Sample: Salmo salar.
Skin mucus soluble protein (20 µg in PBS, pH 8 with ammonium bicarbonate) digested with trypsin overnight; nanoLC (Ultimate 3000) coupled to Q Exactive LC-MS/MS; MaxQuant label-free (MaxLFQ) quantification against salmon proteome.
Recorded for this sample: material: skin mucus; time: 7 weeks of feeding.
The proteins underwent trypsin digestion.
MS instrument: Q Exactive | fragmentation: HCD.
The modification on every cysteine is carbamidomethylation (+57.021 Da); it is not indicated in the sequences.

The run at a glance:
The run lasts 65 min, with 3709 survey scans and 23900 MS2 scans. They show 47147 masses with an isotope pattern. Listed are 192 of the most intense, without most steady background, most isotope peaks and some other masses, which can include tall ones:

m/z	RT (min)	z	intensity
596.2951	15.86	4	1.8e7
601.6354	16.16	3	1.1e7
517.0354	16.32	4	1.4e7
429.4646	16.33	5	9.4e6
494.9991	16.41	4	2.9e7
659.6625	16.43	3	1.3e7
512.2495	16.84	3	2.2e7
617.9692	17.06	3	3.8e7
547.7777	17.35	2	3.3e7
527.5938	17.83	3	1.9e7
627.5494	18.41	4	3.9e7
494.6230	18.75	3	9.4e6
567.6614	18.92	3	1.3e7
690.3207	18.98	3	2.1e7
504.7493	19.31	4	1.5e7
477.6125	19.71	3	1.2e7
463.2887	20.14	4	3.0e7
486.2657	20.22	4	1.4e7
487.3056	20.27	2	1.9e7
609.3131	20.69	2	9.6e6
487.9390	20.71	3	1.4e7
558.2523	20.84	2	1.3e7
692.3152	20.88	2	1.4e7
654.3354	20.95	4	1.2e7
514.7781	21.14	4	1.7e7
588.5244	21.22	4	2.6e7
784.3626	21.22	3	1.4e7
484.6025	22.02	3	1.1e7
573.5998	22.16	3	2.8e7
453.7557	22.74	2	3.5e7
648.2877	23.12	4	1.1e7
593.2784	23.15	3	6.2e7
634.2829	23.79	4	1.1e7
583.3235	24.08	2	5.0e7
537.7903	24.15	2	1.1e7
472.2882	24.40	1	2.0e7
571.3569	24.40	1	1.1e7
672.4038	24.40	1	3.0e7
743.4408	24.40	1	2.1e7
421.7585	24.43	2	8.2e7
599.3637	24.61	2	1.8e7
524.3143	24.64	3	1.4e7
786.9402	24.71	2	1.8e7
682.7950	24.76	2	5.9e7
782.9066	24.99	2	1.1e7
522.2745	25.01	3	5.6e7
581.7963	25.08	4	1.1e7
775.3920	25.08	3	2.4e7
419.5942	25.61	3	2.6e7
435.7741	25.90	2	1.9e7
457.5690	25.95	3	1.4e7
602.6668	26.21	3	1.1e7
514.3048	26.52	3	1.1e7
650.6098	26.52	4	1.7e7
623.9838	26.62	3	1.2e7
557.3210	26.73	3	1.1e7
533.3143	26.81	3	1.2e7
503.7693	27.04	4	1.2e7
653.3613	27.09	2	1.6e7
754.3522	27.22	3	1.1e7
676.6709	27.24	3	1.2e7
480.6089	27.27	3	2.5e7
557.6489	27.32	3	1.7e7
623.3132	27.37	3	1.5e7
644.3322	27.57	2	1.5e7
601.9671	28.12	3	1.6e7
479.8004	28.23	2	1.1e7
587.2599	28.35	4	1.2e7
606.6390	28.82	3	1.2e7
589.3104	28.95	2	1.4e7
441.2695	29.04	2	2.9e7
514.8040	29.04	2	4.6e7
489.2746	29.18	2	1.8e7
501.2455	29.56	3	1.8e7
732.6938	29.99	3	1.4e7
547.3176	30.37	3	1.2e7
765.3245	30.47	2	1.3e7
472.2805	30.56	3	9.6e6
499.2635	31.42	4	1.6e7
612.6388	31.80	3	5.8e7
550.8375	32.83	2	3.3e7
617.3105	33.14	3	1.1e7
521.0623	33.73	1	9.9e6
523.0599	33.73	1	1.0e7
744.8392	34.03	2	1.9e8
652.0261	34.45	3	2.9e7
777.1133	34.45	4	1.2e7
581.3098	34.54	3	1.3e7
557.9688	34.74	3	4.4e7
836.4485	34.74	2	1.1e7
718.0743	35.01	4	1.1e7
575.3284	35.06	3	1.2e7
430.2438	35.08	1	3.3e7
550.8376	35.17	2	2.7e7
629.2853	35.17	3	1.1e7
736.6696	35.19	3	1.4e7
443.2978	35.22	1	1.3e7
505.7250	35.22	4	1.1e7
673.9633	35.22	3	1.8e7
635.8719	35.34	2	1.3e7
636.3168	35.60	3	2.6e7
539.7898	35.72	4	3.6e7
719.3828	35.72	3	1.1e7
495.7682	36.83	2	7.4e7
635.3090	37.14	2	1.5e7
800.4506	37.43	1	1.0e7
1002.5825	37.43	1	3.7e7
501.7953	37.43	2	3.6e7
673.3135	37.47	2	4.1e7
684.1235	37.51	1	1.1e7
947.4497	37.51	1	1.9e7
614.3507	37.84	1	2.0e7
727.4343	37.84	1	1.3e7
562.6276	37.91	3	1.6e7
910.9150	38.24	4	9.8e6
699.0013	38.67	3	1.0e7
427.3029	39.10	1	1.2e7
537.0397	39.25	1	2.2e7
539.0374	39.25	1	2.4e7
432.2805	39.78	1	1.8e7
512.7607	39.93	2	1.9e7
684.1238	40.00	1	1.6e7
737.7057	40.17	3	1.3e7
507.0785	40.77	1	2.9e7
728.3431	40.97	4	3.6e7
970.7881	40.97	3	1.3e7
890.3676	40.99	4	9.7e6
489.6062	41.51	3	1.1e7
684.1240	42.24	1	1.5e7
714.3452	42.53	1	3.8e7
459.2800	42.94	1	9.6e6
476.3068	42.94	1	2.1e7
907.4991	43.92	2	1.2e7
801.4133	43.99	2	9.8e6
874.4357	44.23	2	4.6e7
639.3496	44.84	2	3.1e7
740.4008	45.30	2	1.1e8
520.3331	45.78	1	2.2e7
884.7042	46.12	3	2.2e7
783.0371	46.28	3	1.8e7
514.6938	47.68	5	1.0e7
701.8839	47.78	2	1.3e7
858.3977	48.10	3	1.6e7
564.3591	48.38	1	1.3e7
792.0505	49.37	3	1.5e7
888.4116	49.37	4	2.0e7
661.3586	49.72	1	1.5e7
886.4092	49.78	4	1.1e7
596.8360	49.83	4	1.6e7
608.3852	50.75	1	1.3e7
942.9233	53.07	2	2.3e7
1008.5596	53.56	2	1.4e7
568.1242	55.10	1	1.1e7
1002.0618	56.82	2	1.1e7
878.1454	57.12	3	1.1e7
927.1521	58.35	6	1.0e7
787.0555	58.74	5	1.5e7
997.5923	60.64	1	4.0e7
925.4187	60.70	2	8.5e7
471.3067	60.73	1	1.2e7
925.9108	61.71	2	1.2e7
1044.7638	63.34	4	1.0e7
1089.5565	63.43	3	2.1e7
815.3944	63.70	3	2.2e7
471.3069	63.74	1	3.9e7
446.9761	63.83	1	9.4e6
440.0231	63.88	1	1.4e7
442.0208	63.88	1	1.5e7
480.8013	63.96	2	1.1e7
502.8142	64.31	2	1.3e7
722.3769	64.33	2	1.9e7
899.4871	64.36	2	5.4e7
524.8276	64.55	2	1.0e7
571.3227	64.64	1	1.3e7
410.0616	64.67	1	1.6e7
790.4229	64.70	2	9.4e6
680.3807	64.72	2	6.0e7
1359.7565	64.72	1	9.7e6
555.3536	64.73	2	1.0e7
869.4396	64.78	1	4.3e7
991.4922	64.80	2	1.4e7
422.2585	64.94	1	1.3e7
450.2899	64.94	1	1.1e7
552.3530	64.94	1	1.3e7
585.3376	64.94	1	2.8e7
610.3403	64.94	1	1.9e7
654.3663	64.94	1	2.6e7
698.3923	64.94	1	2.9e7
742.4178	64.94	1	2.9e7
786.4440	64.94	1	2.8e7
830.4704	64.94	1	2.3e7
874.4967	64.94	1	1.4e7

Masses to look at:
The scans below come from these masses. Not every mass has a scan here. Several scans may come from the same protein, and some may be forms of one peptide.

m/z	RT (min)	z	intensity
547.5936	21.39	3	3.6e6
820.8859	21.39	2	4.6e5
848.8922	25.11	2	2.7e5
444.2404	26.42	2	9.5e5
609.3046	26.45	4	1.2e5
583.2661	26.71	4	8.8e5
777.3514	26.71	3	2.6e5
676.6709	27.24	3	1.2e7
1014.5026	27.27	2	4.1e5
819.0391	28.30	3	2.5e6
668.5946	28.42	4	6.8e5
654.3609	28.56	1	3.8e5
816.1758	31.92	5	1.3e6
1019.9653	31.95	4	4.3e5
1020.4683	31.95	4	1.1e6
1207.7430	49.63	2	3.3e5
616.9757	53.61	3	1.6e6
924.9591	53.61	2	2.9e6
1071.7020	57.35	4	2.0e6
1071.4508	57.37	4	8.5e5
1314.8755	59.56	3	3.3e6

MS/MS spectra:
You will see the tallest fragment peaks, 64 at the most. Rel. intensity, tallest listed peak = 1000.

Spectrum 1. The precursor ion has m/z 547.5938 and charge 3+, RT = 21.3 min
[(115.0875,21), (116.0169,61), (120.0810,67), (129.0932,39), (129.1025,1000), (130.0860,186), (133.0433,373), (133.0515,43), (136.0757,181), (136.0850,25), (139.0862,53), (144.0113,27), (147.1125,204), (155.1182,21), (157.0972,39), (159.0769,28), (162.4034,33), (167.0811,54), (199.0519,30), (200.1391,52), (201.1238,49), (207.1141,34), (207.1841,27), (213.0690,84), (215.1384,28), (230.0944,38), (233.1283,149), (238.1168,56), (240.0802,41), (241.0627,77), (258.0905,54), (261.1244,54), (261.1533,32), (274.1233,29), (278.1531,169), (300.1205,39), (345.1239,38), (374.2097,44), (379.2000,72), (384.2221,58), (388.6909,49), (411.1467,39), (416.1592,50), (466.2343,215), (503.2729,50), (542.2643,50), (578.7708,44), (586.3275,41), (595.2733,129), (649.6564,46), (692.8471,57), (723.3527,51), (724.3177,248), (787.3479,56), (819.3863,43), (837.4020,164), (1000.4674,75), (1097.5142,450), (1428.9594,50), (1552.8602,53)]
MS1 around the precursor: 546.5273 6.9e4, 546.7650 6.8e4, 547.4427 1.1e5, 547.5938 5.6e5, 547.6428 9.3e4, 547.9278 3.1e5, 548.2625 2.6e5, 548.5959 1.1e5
Top hit: CPSAKPYLEESTMK
ID confidence: high, 99%
Assignments: 129.1025 -> y1-H2O, 130.0860 -> y1-NH3, 133.0433 -> a1, 136.0757 -> Imm-Y, 147.1125 -> y1, 159.0769 -> int SA, 200.1391 -> int AK, 230.0944 -> a2, 240.0802 -> b2-H2O, 258.0905 -> b2, 261.1244 -> y2-NH3, 278.1531 -> y2, 345.1239 -> b3, 374.2097 -> int PYL, 379.2000 -> y3, 384.2221 -> int PSAK, 416.1592 -> b4, 466.2343 -> y4, 595.2733 -> y5, 724.3177 -> y6, 787.3479 -> b7-NH3, 819.3863 -> y7-H2O, 837.4020 -> y7, 1000.4674 -> y8, 1097.5142 -> y9

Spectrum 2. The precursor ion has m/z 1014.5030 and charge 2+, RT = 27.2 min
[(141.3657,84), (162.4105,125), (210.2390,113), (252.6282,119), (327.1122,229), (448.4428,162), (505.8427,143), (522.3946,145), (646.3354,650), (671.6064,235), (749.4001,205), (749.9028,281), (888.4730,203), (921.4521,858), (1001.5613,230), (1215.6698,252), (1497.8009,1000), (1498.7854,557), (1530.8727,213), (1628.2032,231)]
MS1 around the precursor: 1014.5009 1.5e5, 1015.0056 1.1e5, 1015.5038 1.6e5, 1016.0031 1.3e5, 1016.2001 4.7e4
Top hit: VSPSCPNADVIKNPCTLR
ID confidence: fairly high, 90%
Assignments: 646.3354 -> y5, 749.4001 -> y13++, 749.9028 -> y13++ M+1, 888.4730 -> y7, 921.4521 -> y16++, 1001.5613 -> y8, 1215.6698 -> y10, 1497.8009 -> y13

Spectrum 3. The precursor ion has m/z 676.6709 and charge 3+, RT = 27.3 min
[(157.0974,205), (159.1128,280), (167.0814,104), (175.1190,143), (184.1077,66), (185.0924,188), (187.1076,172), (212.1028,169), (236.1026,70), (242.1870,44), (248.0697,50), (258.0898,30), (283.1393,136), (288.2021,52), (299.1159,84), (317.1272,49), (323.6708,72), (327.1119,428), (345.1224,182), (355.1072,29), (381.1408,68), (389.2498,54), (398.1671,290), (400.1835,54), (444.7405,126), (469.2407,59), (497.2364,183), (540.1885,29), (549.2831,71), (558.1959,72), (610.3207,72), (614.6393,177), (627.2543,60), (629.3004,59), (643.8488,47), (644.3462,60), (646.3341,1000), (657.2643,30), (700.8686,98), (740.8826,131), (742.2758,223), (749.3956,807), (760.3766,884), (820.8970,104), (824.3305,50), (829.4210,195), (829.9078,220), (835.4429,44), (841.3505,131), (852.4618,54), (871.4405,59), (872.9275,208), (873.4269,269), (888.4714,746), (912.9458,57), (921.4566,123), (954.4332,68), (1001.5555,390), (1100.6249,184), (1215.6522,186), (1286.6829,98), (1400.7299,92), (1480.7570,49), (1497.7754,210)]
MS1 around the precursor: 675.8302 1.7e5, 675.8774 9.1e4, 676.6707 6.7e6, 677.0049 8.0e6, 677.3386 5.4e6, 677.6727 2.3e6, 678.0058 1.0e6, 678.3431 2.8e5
The same neutral mass as scan 2, at another charge and at about the same time. Shared peaks include scan 2's y5, y7, y8, y10, y13, y13++ and y16++.
Top hit: VSPSCPNADVIKNPCTLR
ID confidence: high, 99%
Assignments: 157.0974 -> int SP-CO, 159.1128 -> a2, 167.0814 -> int SP-H2O, 175.1190 -> y1, 184.1077 -> int PN-CO, 185.0924 -> int SP, 187.1076 -> b2, 212.1028 -> int PN, 242.1870 -> int IK, 248.0697 -> int SC, 258.0898 -> int CP, 283.1393 -> int PNA, 288.2021 -> y2, 323.6708 -> y5++, 327.1119 -> int PSC-H2O, 345.1224 -> int PSC, 389.2498 -> y3, 398.1671 -> int PNAD, 400.1835 -> int NADV, 444.7405 -> y7++, 497.2364 -> int PNADV, 549.2831 -> y4, 610.3207 -> int PNADVI, 614.6393 -> y16+++, 627.2543 -> int PSCPNA, 643.8488 -> y11++, 644.3462 -> y11++ M+1, 646.3341 -> y5, 700.8686 -> y12++, 740.8826 -> y13-NH3++, 749.3956 -> y13++, 760.3766 -> y6, 820.8970 -> y14-NH3++, 871.4405 -> y7-NH3, 872.9275 -> y15++, 873.4269 -> y15++ M+1, 888.4714 -> y7, 912.9458 -> y16-NH3++, 921.4566 -> y16++, 1001.5555 -> y8, 1100.6249 -> y9, 1215.6522 -> y10, 1286.6829 -> y11, 1400.7299 -> y12, 1480.7570 -> y13-NH3, 1497.7754 -> y13

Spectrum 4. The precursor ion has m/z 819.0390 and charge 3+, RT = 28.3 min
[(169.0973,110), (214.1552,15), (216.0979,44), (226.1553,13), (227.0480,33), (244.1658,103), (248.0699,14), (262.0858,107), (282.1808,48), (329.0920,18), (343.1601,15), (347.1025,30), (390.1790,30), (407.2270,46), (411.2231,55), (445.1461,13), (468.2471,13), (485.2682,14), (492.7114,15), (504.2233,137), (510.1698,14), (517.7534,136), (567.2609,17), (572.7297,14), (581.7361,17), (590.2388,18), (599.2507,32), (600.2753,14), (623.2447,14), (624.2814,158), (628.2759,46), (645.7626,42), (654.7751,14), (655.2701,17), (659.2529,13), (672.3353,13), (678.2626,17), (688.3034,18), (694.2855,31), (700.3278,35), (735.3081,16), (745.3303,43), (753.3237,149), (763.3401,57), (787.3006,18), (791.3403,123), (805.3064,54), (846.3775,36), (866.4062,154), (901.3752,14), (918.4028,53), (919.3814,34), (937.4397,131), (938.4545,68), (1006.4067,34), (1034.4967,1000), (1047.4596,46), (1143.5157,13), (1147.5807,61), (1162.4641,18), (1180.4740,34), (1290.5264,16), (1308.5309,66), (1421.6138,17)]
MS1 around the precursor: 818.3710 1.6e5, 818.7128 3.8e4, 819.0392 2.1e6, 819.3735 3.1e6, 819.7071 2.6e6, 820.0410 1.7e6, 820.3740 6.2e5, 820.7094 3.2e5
Top hit: TCKNPSGTCSSQIPALEGCYPK
ID confidence: high, 99%
Assignments: 169.0973 -> int PA, 216.0979 -> int SQ, 226.1553 -> y2-H2O, 244.1658 -> y2, 248.0699 -> int CS, 262.0858 -> b2, 282.1808 -> int IPA, 329.0920 -> int EGC-H2O, 343.1601 -> int PSGT, 347.1025 -> int EGC, 390.1790 -> b3, 407.2270 -> y3, 411.2231 -> int PALE, 468.2471 -> int PALEG, 504.2233 -> b4, 517.7534 -> y9++, 567.2609 -> y4, 581.7361 -> b11-H2O++, 624.2814 -> y5, 628.2759 -> int PALEGC, 645.7626 -> b12-H2O++, 654.7751 -> b12++, 688.3034 -> b6, 735.3081 -> y6-H2O, 745.3303 -> b7, 753.3237 -> y6, 846.3775 -> b8, 866.4062 -> y7, 937.4397 -> y8, 1006.4067 -> b9, 1034.4967 -> y9, 1147.5807 -> y10, 1162.4641 -> b11-H2O, 1180.4740 -> b11, 1290.5264 -> b12-H2O, 1308.5309 -> b12, 1421.6138 -> b13

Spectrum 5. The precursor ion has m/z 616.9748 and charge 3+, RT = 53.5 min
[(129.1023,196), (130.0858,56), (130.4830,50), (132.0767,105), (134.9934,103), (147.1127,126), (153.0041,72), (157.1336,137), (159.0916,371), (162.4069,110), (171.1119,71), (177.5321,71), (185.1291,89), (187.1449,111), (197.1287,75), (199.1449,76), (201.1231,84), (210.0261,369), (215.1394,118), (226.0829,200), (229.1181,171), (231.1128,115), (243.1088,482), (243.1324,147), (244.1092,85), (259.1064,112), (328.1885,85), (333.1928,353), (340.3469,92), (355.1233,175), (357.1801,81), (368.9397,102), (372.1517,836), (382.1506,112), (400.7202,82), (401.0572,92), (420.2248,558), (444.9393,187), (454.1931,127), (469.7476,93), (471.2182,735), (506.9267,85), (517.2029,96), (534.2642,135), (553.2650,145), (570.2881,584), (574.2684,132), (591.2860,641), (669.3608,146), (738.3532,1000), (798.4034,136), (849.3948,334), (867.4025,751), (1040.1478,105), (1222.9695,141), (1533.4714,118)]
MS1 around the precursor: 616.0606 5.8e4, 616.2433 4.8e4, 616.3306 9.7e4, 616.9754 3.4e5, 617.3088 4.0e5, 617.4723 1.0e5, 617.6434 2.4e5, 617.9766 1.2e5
Top hit: NQEVVVEALEFGNSWK
ID confidence: high, 99%
Assignments: 129.1023 -> y1-H2O, 130.0858 -> y1-NH3, 147.1127 -> y1, 157.1336 -> int AL-CO, 159.0916 -> Imm-W, 185.1291 -> int AL, 199.1449 -> int VV, 201.1231 -> int EV-CO, 215.1394 -> int LE-CO, 226.0829 -> b2-NH3, 229.1181 -> int EV, 243.1088 -> b2, 243.1324 -> int LE, 328.1885 -> int EVV, 333.1928 -> y2, 355.1233 -> b3-NH3, 372.1517 -> b3, 420.2248 -> y3, 454.1931 -> b4-NH3, 471.2182 -> b4, 534.2642 -> y4, 553.2650 -> b5-NH3, 570.2881 -> b5, 574.2684 -> y5-NH3, 591.2860 -> y5, 669.3608 -> b6, 738.3532 -> y6, 798.4034 -> b7, 849.3948 -> y7-H2O, 867.4025 -> y7

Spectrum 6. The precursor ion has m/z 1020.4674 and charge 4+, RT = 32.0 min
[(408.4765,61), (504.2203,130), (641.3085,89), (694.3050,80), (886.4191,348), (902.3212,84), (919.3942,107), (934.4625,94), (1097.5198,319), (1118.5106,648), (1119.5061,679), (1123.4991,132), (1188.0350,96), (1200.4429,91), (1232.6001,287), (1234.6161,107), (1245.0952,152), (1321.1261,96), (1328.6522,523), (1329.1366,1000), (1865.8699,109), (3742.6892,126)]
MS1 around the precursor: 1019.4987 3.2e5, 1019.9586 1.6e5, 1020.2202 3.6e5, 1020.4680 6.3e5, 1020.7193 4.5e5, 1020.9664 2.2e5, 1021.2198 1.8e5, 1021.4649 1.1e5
Top hit: TCKNPSGTCSSQIPALEGCYPKCPSAKPYLEESTMK at M+2
ID confidence: low, 55%
Assignments: 504.2203 -> b4, 641.3085 -> int PKCPSA, 1097.5198 -> y9, 1118.5106 -> b30+++, 1123.4991 -> y19++, 1188.0350 -> y20++, 1328.6522 -> y23++, 1865.8699 -> y16

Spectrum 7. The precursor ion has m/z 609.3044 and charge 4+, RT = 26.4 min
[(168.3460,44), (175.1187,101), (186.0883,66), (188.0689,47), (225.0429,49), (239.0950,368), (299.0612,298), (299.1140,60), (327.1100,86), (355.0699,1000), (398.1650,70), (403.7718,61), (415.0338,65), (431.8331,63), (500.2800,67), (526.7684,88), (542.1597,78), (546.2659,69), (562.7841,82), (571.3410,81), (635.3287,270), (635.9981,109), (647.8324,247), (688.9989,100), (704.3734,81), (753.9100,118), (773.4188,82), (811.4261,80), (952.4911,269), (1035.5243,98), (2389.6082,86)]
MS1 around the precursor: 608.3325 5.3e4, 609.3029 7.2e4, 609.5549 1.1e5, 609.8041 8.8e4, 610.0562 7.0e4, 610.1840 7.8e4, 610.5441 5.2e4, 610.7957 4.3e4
Against scan 3, this peptide measures about 406.20 Da heavier. Recurring here: scan 3's y1. Moved by the same mass, divided by the ion's charge: scan 3's y5++ to 526.7684 (y8++ here), y7++ to 647.8324 (y10++ here), y13++ to 952.4911 (y16++ here).
Top hit: VSPSCPNADVIKNPCTLRSYR
ID confidence: fairly high, 90%
Assignments: 175.1187 -> y1, 398.1650 -> int PNAD, 526.7684 -> y8++, 635.3287 -> y16+++, 647.8324 -> y10++, 704.3734 -> y11++, 753.9100 -> y12++, 811.4261 -> y13++, 952.4911 -> y16++

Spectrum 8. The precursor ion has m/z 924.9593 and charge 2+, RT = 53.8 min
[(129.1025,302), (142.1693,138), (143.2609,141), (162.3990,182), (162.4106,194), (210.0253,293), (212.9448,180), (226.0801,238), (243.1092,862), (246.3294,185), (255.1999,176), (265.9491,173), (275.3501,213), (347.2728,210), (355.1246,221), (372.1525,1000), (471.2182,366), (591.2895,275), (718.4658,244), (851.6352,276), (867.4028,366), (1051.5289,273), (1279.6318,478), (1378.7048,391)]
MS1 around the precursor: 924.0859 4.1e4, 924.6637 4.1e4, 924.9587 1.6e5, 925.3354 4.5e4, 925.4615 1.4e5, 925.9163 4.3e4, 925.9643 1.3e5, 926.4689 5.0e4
Same neutral mass as scan 5, at another charge and at about the same time. Recurring here: scan 5's b2, b3, b4, y5 and y7.
Top hit: NQEVVVEALEFGNSWK
ID confidence: fairly high, 90%
Assignments: 129.1025 -> y1-H2O, 226.0801 -> b2-NH3, 243.1092 -> b2, 355.1246 -> b3-NH3, 372.1525 -> b3, 471.2182 -> b4, 591.2895 -> y5, 867.4028 -> y7, 1051.5289 -> y9, 1279.6318 -> y11, 1378.7048 -> y12

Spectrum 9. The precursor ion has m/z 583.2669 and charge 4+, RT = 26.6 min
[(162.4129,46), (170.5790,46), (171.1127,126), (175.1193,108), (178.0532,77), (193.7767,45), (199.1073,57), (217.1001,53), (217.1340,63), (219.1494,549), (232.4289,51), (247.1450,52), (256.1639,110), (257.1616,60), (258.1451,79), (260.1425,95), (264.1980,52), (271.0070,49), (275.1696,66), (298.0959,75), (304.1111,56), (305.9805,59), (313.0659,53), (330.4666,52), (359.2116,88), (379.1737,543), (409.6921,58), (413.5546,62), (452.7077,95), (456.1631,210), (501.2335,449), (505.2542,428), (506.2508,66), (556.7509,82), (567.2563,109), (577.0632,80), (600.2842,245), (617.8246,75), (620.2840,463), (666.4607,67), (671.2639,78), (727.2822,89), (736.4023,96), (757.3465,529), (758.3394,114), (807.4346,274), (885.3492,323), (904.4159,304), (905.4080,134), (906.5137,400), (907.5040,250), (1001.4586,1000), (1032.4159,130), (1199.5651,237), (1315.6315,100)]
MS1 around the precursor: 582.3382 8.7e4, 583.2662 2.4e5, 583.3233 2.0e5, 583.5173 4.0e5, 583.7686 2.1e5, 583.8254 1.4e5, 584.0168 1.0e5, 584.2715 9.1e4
Top hit: VFSACHSQVDPTPFHDACVR
ID confidence: fairly high, 90%
Assignments: 171.1127 -> int PT-CO, 175.1193 -> y1, 199.1073 -> int PT, 219.1494 -> a2, 247.1450 -> b2, 257.1616 -> y2-NH3, 298.0959 -> int CH, 379.1737 -> y6++, 452.7077 -> y7++, 456.1631 -> int SACH, 501.2335 -> y8++, 505.2542 -> y4, 600.2842 -> y10++, 620.2840 -> y5, 757.3465 -> y6, 904.4159 -> y7, 1001.4586 -> y8, 1199.5651 -> y10

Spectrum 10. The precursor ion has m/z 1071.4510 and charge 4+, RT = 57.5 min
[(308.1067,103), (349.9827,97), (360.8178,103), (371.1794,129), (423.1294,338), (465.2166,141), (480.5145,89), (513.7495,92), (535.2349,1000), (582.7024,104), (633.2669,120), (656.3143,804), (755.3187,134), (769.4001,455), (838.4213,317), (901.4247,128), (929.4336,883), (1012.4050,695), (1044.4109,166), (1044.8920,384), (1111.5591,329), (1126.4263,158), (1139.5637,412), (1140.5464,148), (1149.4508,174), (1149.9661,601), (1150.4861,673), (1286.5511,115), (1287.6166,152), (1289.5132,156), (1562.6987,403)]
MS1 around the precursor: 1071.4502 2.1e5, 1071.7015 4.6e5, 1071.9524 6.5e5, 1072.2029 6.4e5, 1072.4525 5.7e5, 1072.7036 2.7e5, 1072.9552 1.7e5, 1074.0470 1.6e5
Top hit: WRTPDICPLFCDFYNPIGECEWHYNPCGYPCMK
ID confidence: fairly high, 90%
Assignments: 308.1067 -> int FC, 423.1294 -> int FCD, 465.2166 -> b7++, 513.7495 -> b8++, 535.2349 -> y4, 633.2669 -> int PLFCD, 656.3143 -> b5, 755.3187 -> y6, 769.4001 -> b6, 929.4336 -> b7, 1012.4050 -> y8, 1044.4109 -> y16++, 1139.5637 -> b9, 1149.4508 -> y18++, 1289.5132 -> y10

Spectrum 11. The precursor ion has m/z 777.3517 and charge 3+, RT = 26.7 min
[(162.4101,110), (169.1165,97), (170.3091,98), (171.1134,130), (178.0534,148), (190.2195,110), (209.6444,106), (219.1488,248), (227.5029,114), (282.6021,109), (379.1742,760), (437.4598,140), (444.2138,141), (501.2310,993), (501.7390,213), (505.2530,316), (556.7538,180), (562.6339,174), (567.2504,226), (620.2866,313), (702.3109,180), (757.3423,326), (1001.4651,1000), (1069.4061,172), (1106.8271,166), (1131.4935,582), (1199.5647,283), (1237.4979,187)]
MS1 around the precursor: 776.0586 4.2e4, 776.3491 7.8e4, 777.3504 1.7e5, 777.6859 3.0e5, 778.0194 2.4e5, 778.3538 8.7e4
The same neutral mass as scan 9, at another charge and at about the same time. Recurring here: scan 9's y4, y5, y6, y6++, y8, y8++ and y10.
Top hit: VFSACHSQVDPTPFHDACVR
ID confidence: fairly high, 90%
Assignments: 219.1488 -> a2, 379.1742 -> y6++, 501.2310 -> y8++, 505.2530 -> y4, 620.2866 -> y5, 702.3109 -> b6, 757.3423 -> y6, 1001.4651 -> y8, 1131.4935 -> b10, 1199.5647 -> y10

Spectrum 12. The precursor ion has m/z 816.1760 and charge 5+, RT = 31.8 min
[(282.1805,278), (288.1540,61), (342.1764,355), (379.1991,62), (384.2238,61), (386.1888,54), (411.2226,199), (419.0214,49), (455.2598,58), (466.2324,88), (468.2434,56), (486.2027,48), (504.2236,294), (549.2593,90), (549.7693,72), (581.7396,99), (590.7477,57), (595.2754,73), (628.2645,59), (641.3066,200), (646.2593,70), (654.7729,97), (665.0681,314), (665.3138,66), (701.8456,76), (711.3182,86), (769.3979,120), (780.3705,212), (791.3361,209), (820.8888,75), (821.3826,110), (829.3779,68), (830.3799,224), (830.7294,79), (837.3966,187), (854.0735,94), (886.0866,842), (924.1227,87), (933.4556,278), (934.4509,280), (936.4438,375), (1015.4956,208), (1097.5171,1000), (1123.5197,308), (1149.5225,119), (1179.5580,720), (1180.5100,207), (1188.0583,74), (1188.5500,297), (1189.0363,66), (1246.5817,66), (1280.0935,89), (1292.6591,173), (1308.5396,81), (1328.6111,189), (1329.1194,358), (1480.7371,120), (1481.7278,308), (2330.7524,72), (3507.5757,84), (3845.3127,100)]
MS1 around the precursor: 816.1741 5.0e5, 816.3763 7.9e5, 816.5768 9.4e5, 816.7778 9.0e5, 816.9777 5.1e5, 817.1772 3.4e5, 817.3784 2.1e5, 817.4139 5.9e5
Relative to scan 4, the neutral mass is about 1621.75 Da heavier. Recurring here: that scan's b4, b12 and b12++. Moved by the same mass, divided by the ion's charge: that scan's y9++ to 1328.6111 (y23++ here).
Top hit: TCKNPSGTCSSQIPALEGCYPKCPSAKPYLEESTMK
ID confidence: fairly high, 90%
Assignments: 282.1805 -> int IPA, 379.1991 -> y3, 384.2238 -> int PSAK, 386.1888 -> int PKC, 411.2226 -> int PALE, 466.2324 -> y4, 468.2434 -> int PALEG, 504.2236 -> b4, 549.2593 -> y9++, 581.7396 -> b11-H2O++, 590.7477 -> b11++, 595.2754 -> y5, 641.3066 -> int PKCPSA, 646.2593 -> b12-NH3++, 654.7729 -> b12++, 711.3182 -> b13++, 820.8888 -> y14++, 837.3966 -> y7, 886.0866 -> y23+++, 933.4556 -> y16++, 1097.5171 -> y9, 1123.5197 -> y19++, 1188.0583 -> y20++, 1280.0935 -> y22++, 1308.5396 -> b12, 1328.6111 -> y23++, 1329.1194 -> y23++ M+1, 1480.7371 -> y13

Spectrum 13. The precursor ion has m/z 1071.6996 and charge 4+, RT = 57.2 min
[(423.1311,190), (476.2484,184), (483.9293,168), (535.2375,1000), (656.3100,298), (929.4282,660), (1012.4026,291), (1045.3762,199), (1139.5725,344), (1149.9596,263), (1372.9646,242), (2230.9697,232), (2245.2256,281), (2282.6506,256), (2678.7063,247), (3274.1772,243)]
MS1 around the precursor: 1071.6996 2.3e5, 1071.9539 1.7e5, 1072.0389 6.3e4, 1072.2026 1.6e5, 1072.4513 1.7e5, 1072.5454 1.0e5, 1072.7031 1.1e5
Top hit: WRTPDICPLFCDFYNPIGECEWHYN[Deamidated]PCGYPCMK
ID confidence: very low, 35%
Other candidates: WRTPDICPLFCDFYNPIGECEWHYNPCGYPCMK at M+1 (very low, 20%)
Assignments under the best match: 423.1311 -> int FCD, 535.2375 -> y4, 656.3100 -> b5, 929.4282 -> b7, 1012.4026 -> y8, 1139.5725 -> b9, 1149.9596 -> y18++

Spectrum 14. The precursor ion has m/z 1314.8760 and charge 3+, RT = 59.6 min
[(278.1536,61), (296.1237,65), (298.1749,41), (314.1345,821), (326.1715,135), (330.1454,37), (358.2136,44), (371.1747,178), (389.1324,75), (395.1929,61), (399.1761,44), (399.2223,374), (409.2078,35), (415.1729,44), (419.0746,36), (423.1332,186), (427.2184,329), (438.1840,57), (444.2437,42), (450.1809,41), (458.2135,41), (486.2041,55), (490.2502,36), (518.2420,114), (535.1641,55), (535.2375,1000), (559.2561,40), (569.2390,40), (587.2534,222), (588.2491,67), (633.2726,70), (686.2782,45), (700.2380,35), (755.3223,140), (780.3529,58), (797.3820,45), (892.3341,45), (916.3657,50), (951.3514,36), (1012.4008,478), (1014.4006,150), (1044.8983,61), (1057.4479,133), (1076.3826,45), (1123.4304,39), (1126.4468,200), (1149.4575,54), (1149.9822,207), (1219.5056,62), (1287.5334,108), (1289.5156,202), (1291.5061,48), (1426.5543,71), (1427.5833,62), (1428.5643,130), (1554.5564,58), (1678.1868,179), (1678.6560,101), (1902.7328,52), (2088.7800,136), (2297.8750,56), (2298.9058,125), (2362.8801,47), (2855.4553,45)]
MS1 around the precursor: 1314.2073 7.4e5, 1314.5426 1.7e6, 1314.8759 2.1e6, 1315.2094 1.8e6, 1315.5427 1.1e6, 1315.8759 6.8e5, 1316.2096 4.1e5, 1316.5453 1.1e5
Top hit: TPDICPLFCDFYNPIGECEWHYNPCGYPCMK at M+2
ID confidence: fairly high, 90%
Other candidates: TPDICPLFCDFYN[Deamidated]PIGECEWHYNPCGYPCMK at M+1 (very low, 10%)
Assignments under the best match: 278.1536 -> y2, 296.1237 -> b3-H2O, 314.1345 -> b3, 326.1715 -> int PDI, 358.2136 -> int PLF, 371.1747 -> int ICP, 389.1324 -> int PCM, 399.2223 -> a4, 409.2078 -> b4-H2O, 415.1729 -> int HYN, 423.1332 -> int FCD, 427.2184 -> b4, 438.1840 -> y3, 486.2041 -> int PDIC, 518.2420 -> int CPLF, 535.2375 -> y4, 559.2561 -> a5, 569.2390 -> b5-H2O, 587.2534 -> b5, 633.2726 -> int PLFCD, 686.2782 -> int PIGECE, 755.3223 -> y6, 797.3820 -> b7, 951.3514 -> y14++, 1012.4008 -> y8, 1126.4468 -> y9, 1149.4575 -> y18++, 1219.5056 -> b10, 1289.5156 -> y10, 1426.5543 -> y11

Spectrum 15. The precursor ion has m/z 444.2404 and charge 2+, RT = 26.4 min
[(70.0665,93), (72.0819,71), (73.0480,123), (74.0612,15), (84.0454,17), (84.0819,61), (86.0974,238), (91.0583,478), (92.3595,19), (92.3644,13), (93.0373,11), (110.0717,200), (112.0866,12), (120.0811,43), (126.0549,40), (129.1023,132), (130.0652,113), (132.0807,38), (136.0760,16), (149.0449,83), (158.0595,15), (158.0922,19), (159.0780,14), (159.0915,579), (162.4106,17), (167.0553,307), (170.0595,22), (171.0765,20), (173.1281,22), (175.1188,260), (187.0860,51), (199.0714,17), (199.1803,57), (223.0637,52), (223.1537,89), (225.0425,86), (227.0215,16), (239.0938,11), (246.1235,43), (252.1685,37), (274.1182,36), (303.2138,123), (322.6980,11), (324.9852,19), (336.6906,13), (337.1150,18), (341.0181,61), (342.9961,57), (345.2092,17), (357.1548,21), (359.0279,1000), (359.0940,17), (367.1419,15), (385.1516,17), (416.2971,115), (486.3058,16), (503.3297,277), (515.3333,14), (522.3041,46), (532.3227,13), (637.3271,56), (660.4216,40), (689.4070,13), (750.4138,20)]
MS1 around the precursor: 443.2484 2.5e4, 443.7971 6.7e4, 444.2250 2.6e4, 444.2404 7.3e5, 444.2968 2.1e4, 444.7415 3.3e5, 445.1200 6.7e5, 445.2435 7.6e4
Top hit: [Gln->pyro-Glu]-QSWSLKR
ID confidence: medium, 75%
Assignments: 84.0454 -> a1, 84.0819 -> Imm-K-NH3, 86.0974 -> Imm-L/I, 112.0866 -> Imm-R-NH3, 158.0922 -> y1-NH3, 159.0915 -> Imm-W, 171.0765 -> a2, 175.1188 -> y1, 199.0714 -> b2, 252.1685 -> y4++, 303.2138 -> y2, 345.2092 -> y5++, 357.1548 -> a3, 367.1419 -> b3-H2O, 385.1516 -> b3, 416.2971 -> y3, 486.3058 -> y4-NH3, 503.3297 -> y4, 689.4070 -> y5

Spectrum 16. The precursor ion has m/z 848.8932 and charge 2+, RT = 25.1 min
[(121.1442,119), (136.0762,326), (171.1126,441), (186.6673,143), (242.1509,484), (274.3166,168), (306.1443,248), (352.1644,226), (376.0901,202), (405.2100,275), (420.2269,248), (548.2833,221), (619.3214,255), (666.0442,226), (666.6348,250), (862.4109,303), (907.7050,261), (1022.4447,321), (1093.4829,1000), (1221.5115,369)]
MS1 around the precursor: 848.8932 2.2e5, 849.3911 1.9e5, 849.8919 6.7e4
Top hit: VAAYAQACNEAGACIK
ID confidence: high, 99%
Assignments: 136.0762 -> Imm-Y, 171.1126 -> b2, 242.1509 -> b3, 306.1443 -> int AAY, 405.2100 -> b4, 420.2269 -> y3, 548.2833 -> y5, 619.3214 -> y6, 862.4109 -> y8, 1022.4447 -> y9, 1093.4829 -> y10, 1221.5115 -> y11

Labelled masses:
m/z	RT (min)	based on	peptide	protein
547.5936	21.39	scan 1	CPSAKPYLEESTMK	LOW QUALITY PROTEIN: mucin-2 (A0ABM3CDV4)
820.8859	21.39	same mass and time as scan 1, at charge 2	CPSAKPYLEESTMK	LOW QUALITY PROTEIN: mucin-2 (A0ABM3CDV4)
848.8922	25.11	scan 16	VAAYAQACNEAGACIK	LOW QUALITY PROTEIN: mucin-2 (A0ABM3CDV4)
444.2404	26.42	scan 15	[Gln->pyro-Glu]-QSWSLKR (uncertain)	LOW QUALITY PROTEIN: mucin-2 (A0ABM3CDV4), if the peptide is right
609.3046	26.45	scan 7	VSPSCPNADVIKNPCTLRSYR	LOW QUALITY PROTEIN: mucin-2 (A0ABM3CDV4)
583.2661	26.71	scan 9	VFSACHSQVDPTPFHDACVR	LOW QUALITY PROTEIN: mucin-2 (A0ABM3CDV4)
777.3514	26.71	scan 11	VFSACHSQVDPTPFHDACVR	LOW QUALITY PROTEIN: mucin-2 (A0ABM3CDV4)
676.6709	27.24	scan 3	VSPSCPNADVIKNPCTLR	LOW QUALITY PROTEIN: mucin-2 (A0ABM3CDV4)
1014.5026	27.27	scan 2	VSPSCPNADVIKNPCTLR	LOW QUALITY PROTEIN: mucin-2 (A0ABM3CDV4)
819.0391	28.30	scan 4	TCKNPSGTCSSQIPALEGCYPK	LOW QUALITY PROTEIN: mucin-2 (A0ABM3CDV4)
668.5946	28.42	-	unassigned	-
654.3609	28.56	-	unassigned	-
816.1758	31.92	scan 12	TCKNPSGTCSSQIPALEGCYPKCPSAKPYLEESTMK	LOW QUALITY PROTEIN: mucin-2 (A0ABM3CDV4)
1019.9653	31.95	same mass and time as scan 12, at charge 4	TCKNPSGTCSSQIPALEGCYPKCPSAKPYLEESTMK	LOW QUALITY PROTEIN: mucin-2 (A0ABM3CDV4)
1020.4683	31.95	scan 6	TCKNPSGTCSSQIPALEGCYPKCPSAKPYLEESTMK at M+2 (uncertain)	LOW QUALITY PROTEIN: mucin-2 (A0ABM3CDV4), if the peptide is right
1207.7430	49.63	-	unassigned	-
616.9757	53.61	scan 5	NQEVVVEALEFGNSWK	LOW QUALITY PROTEIN: mucin-2 (A0ABM3CDV4)
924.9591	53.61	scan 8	NQEVVVEALEFGNSWK	LOW QUALITY PROTEIN: mucin-2 (A0ABM3CDV4)
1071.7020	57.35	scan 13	WRTPDICPLFCDFYNPIGECEWHYN[Deamidated]PCGYPCMK (only a guess)	LOW QUALITY PROTEIN: mucin-2 (A0ABM3CDV4), if the peptide is right
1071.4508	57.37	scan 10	WRTPDICPLFCDFYNPIGECEWHYNPCGYPCMK	LOW QUALITY PROTEIN: mucin-2 (A0ABM3CDV4)
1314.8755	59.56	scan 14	TPDICPLFCDFYNPIGECEWHYNPCGYPCMK at M+2	LOW QUALITY PROTEIN: mucin-2 (A0ABM3CDV4)

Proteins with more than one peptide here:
- Scans 1, 2, 3, 4, 5, 7, 8, 9, 10, 11, 12, 14 and 16: 10 peptides of LOW QUALITY PROTEIN: mucin-2 (LOC106592222, A0ABM3CDV4). These scans cover residues 1023-1059, 1074-1093 and 1111-1195 of its 2507 residues. Scans 6, 13 and 15 may belong here too.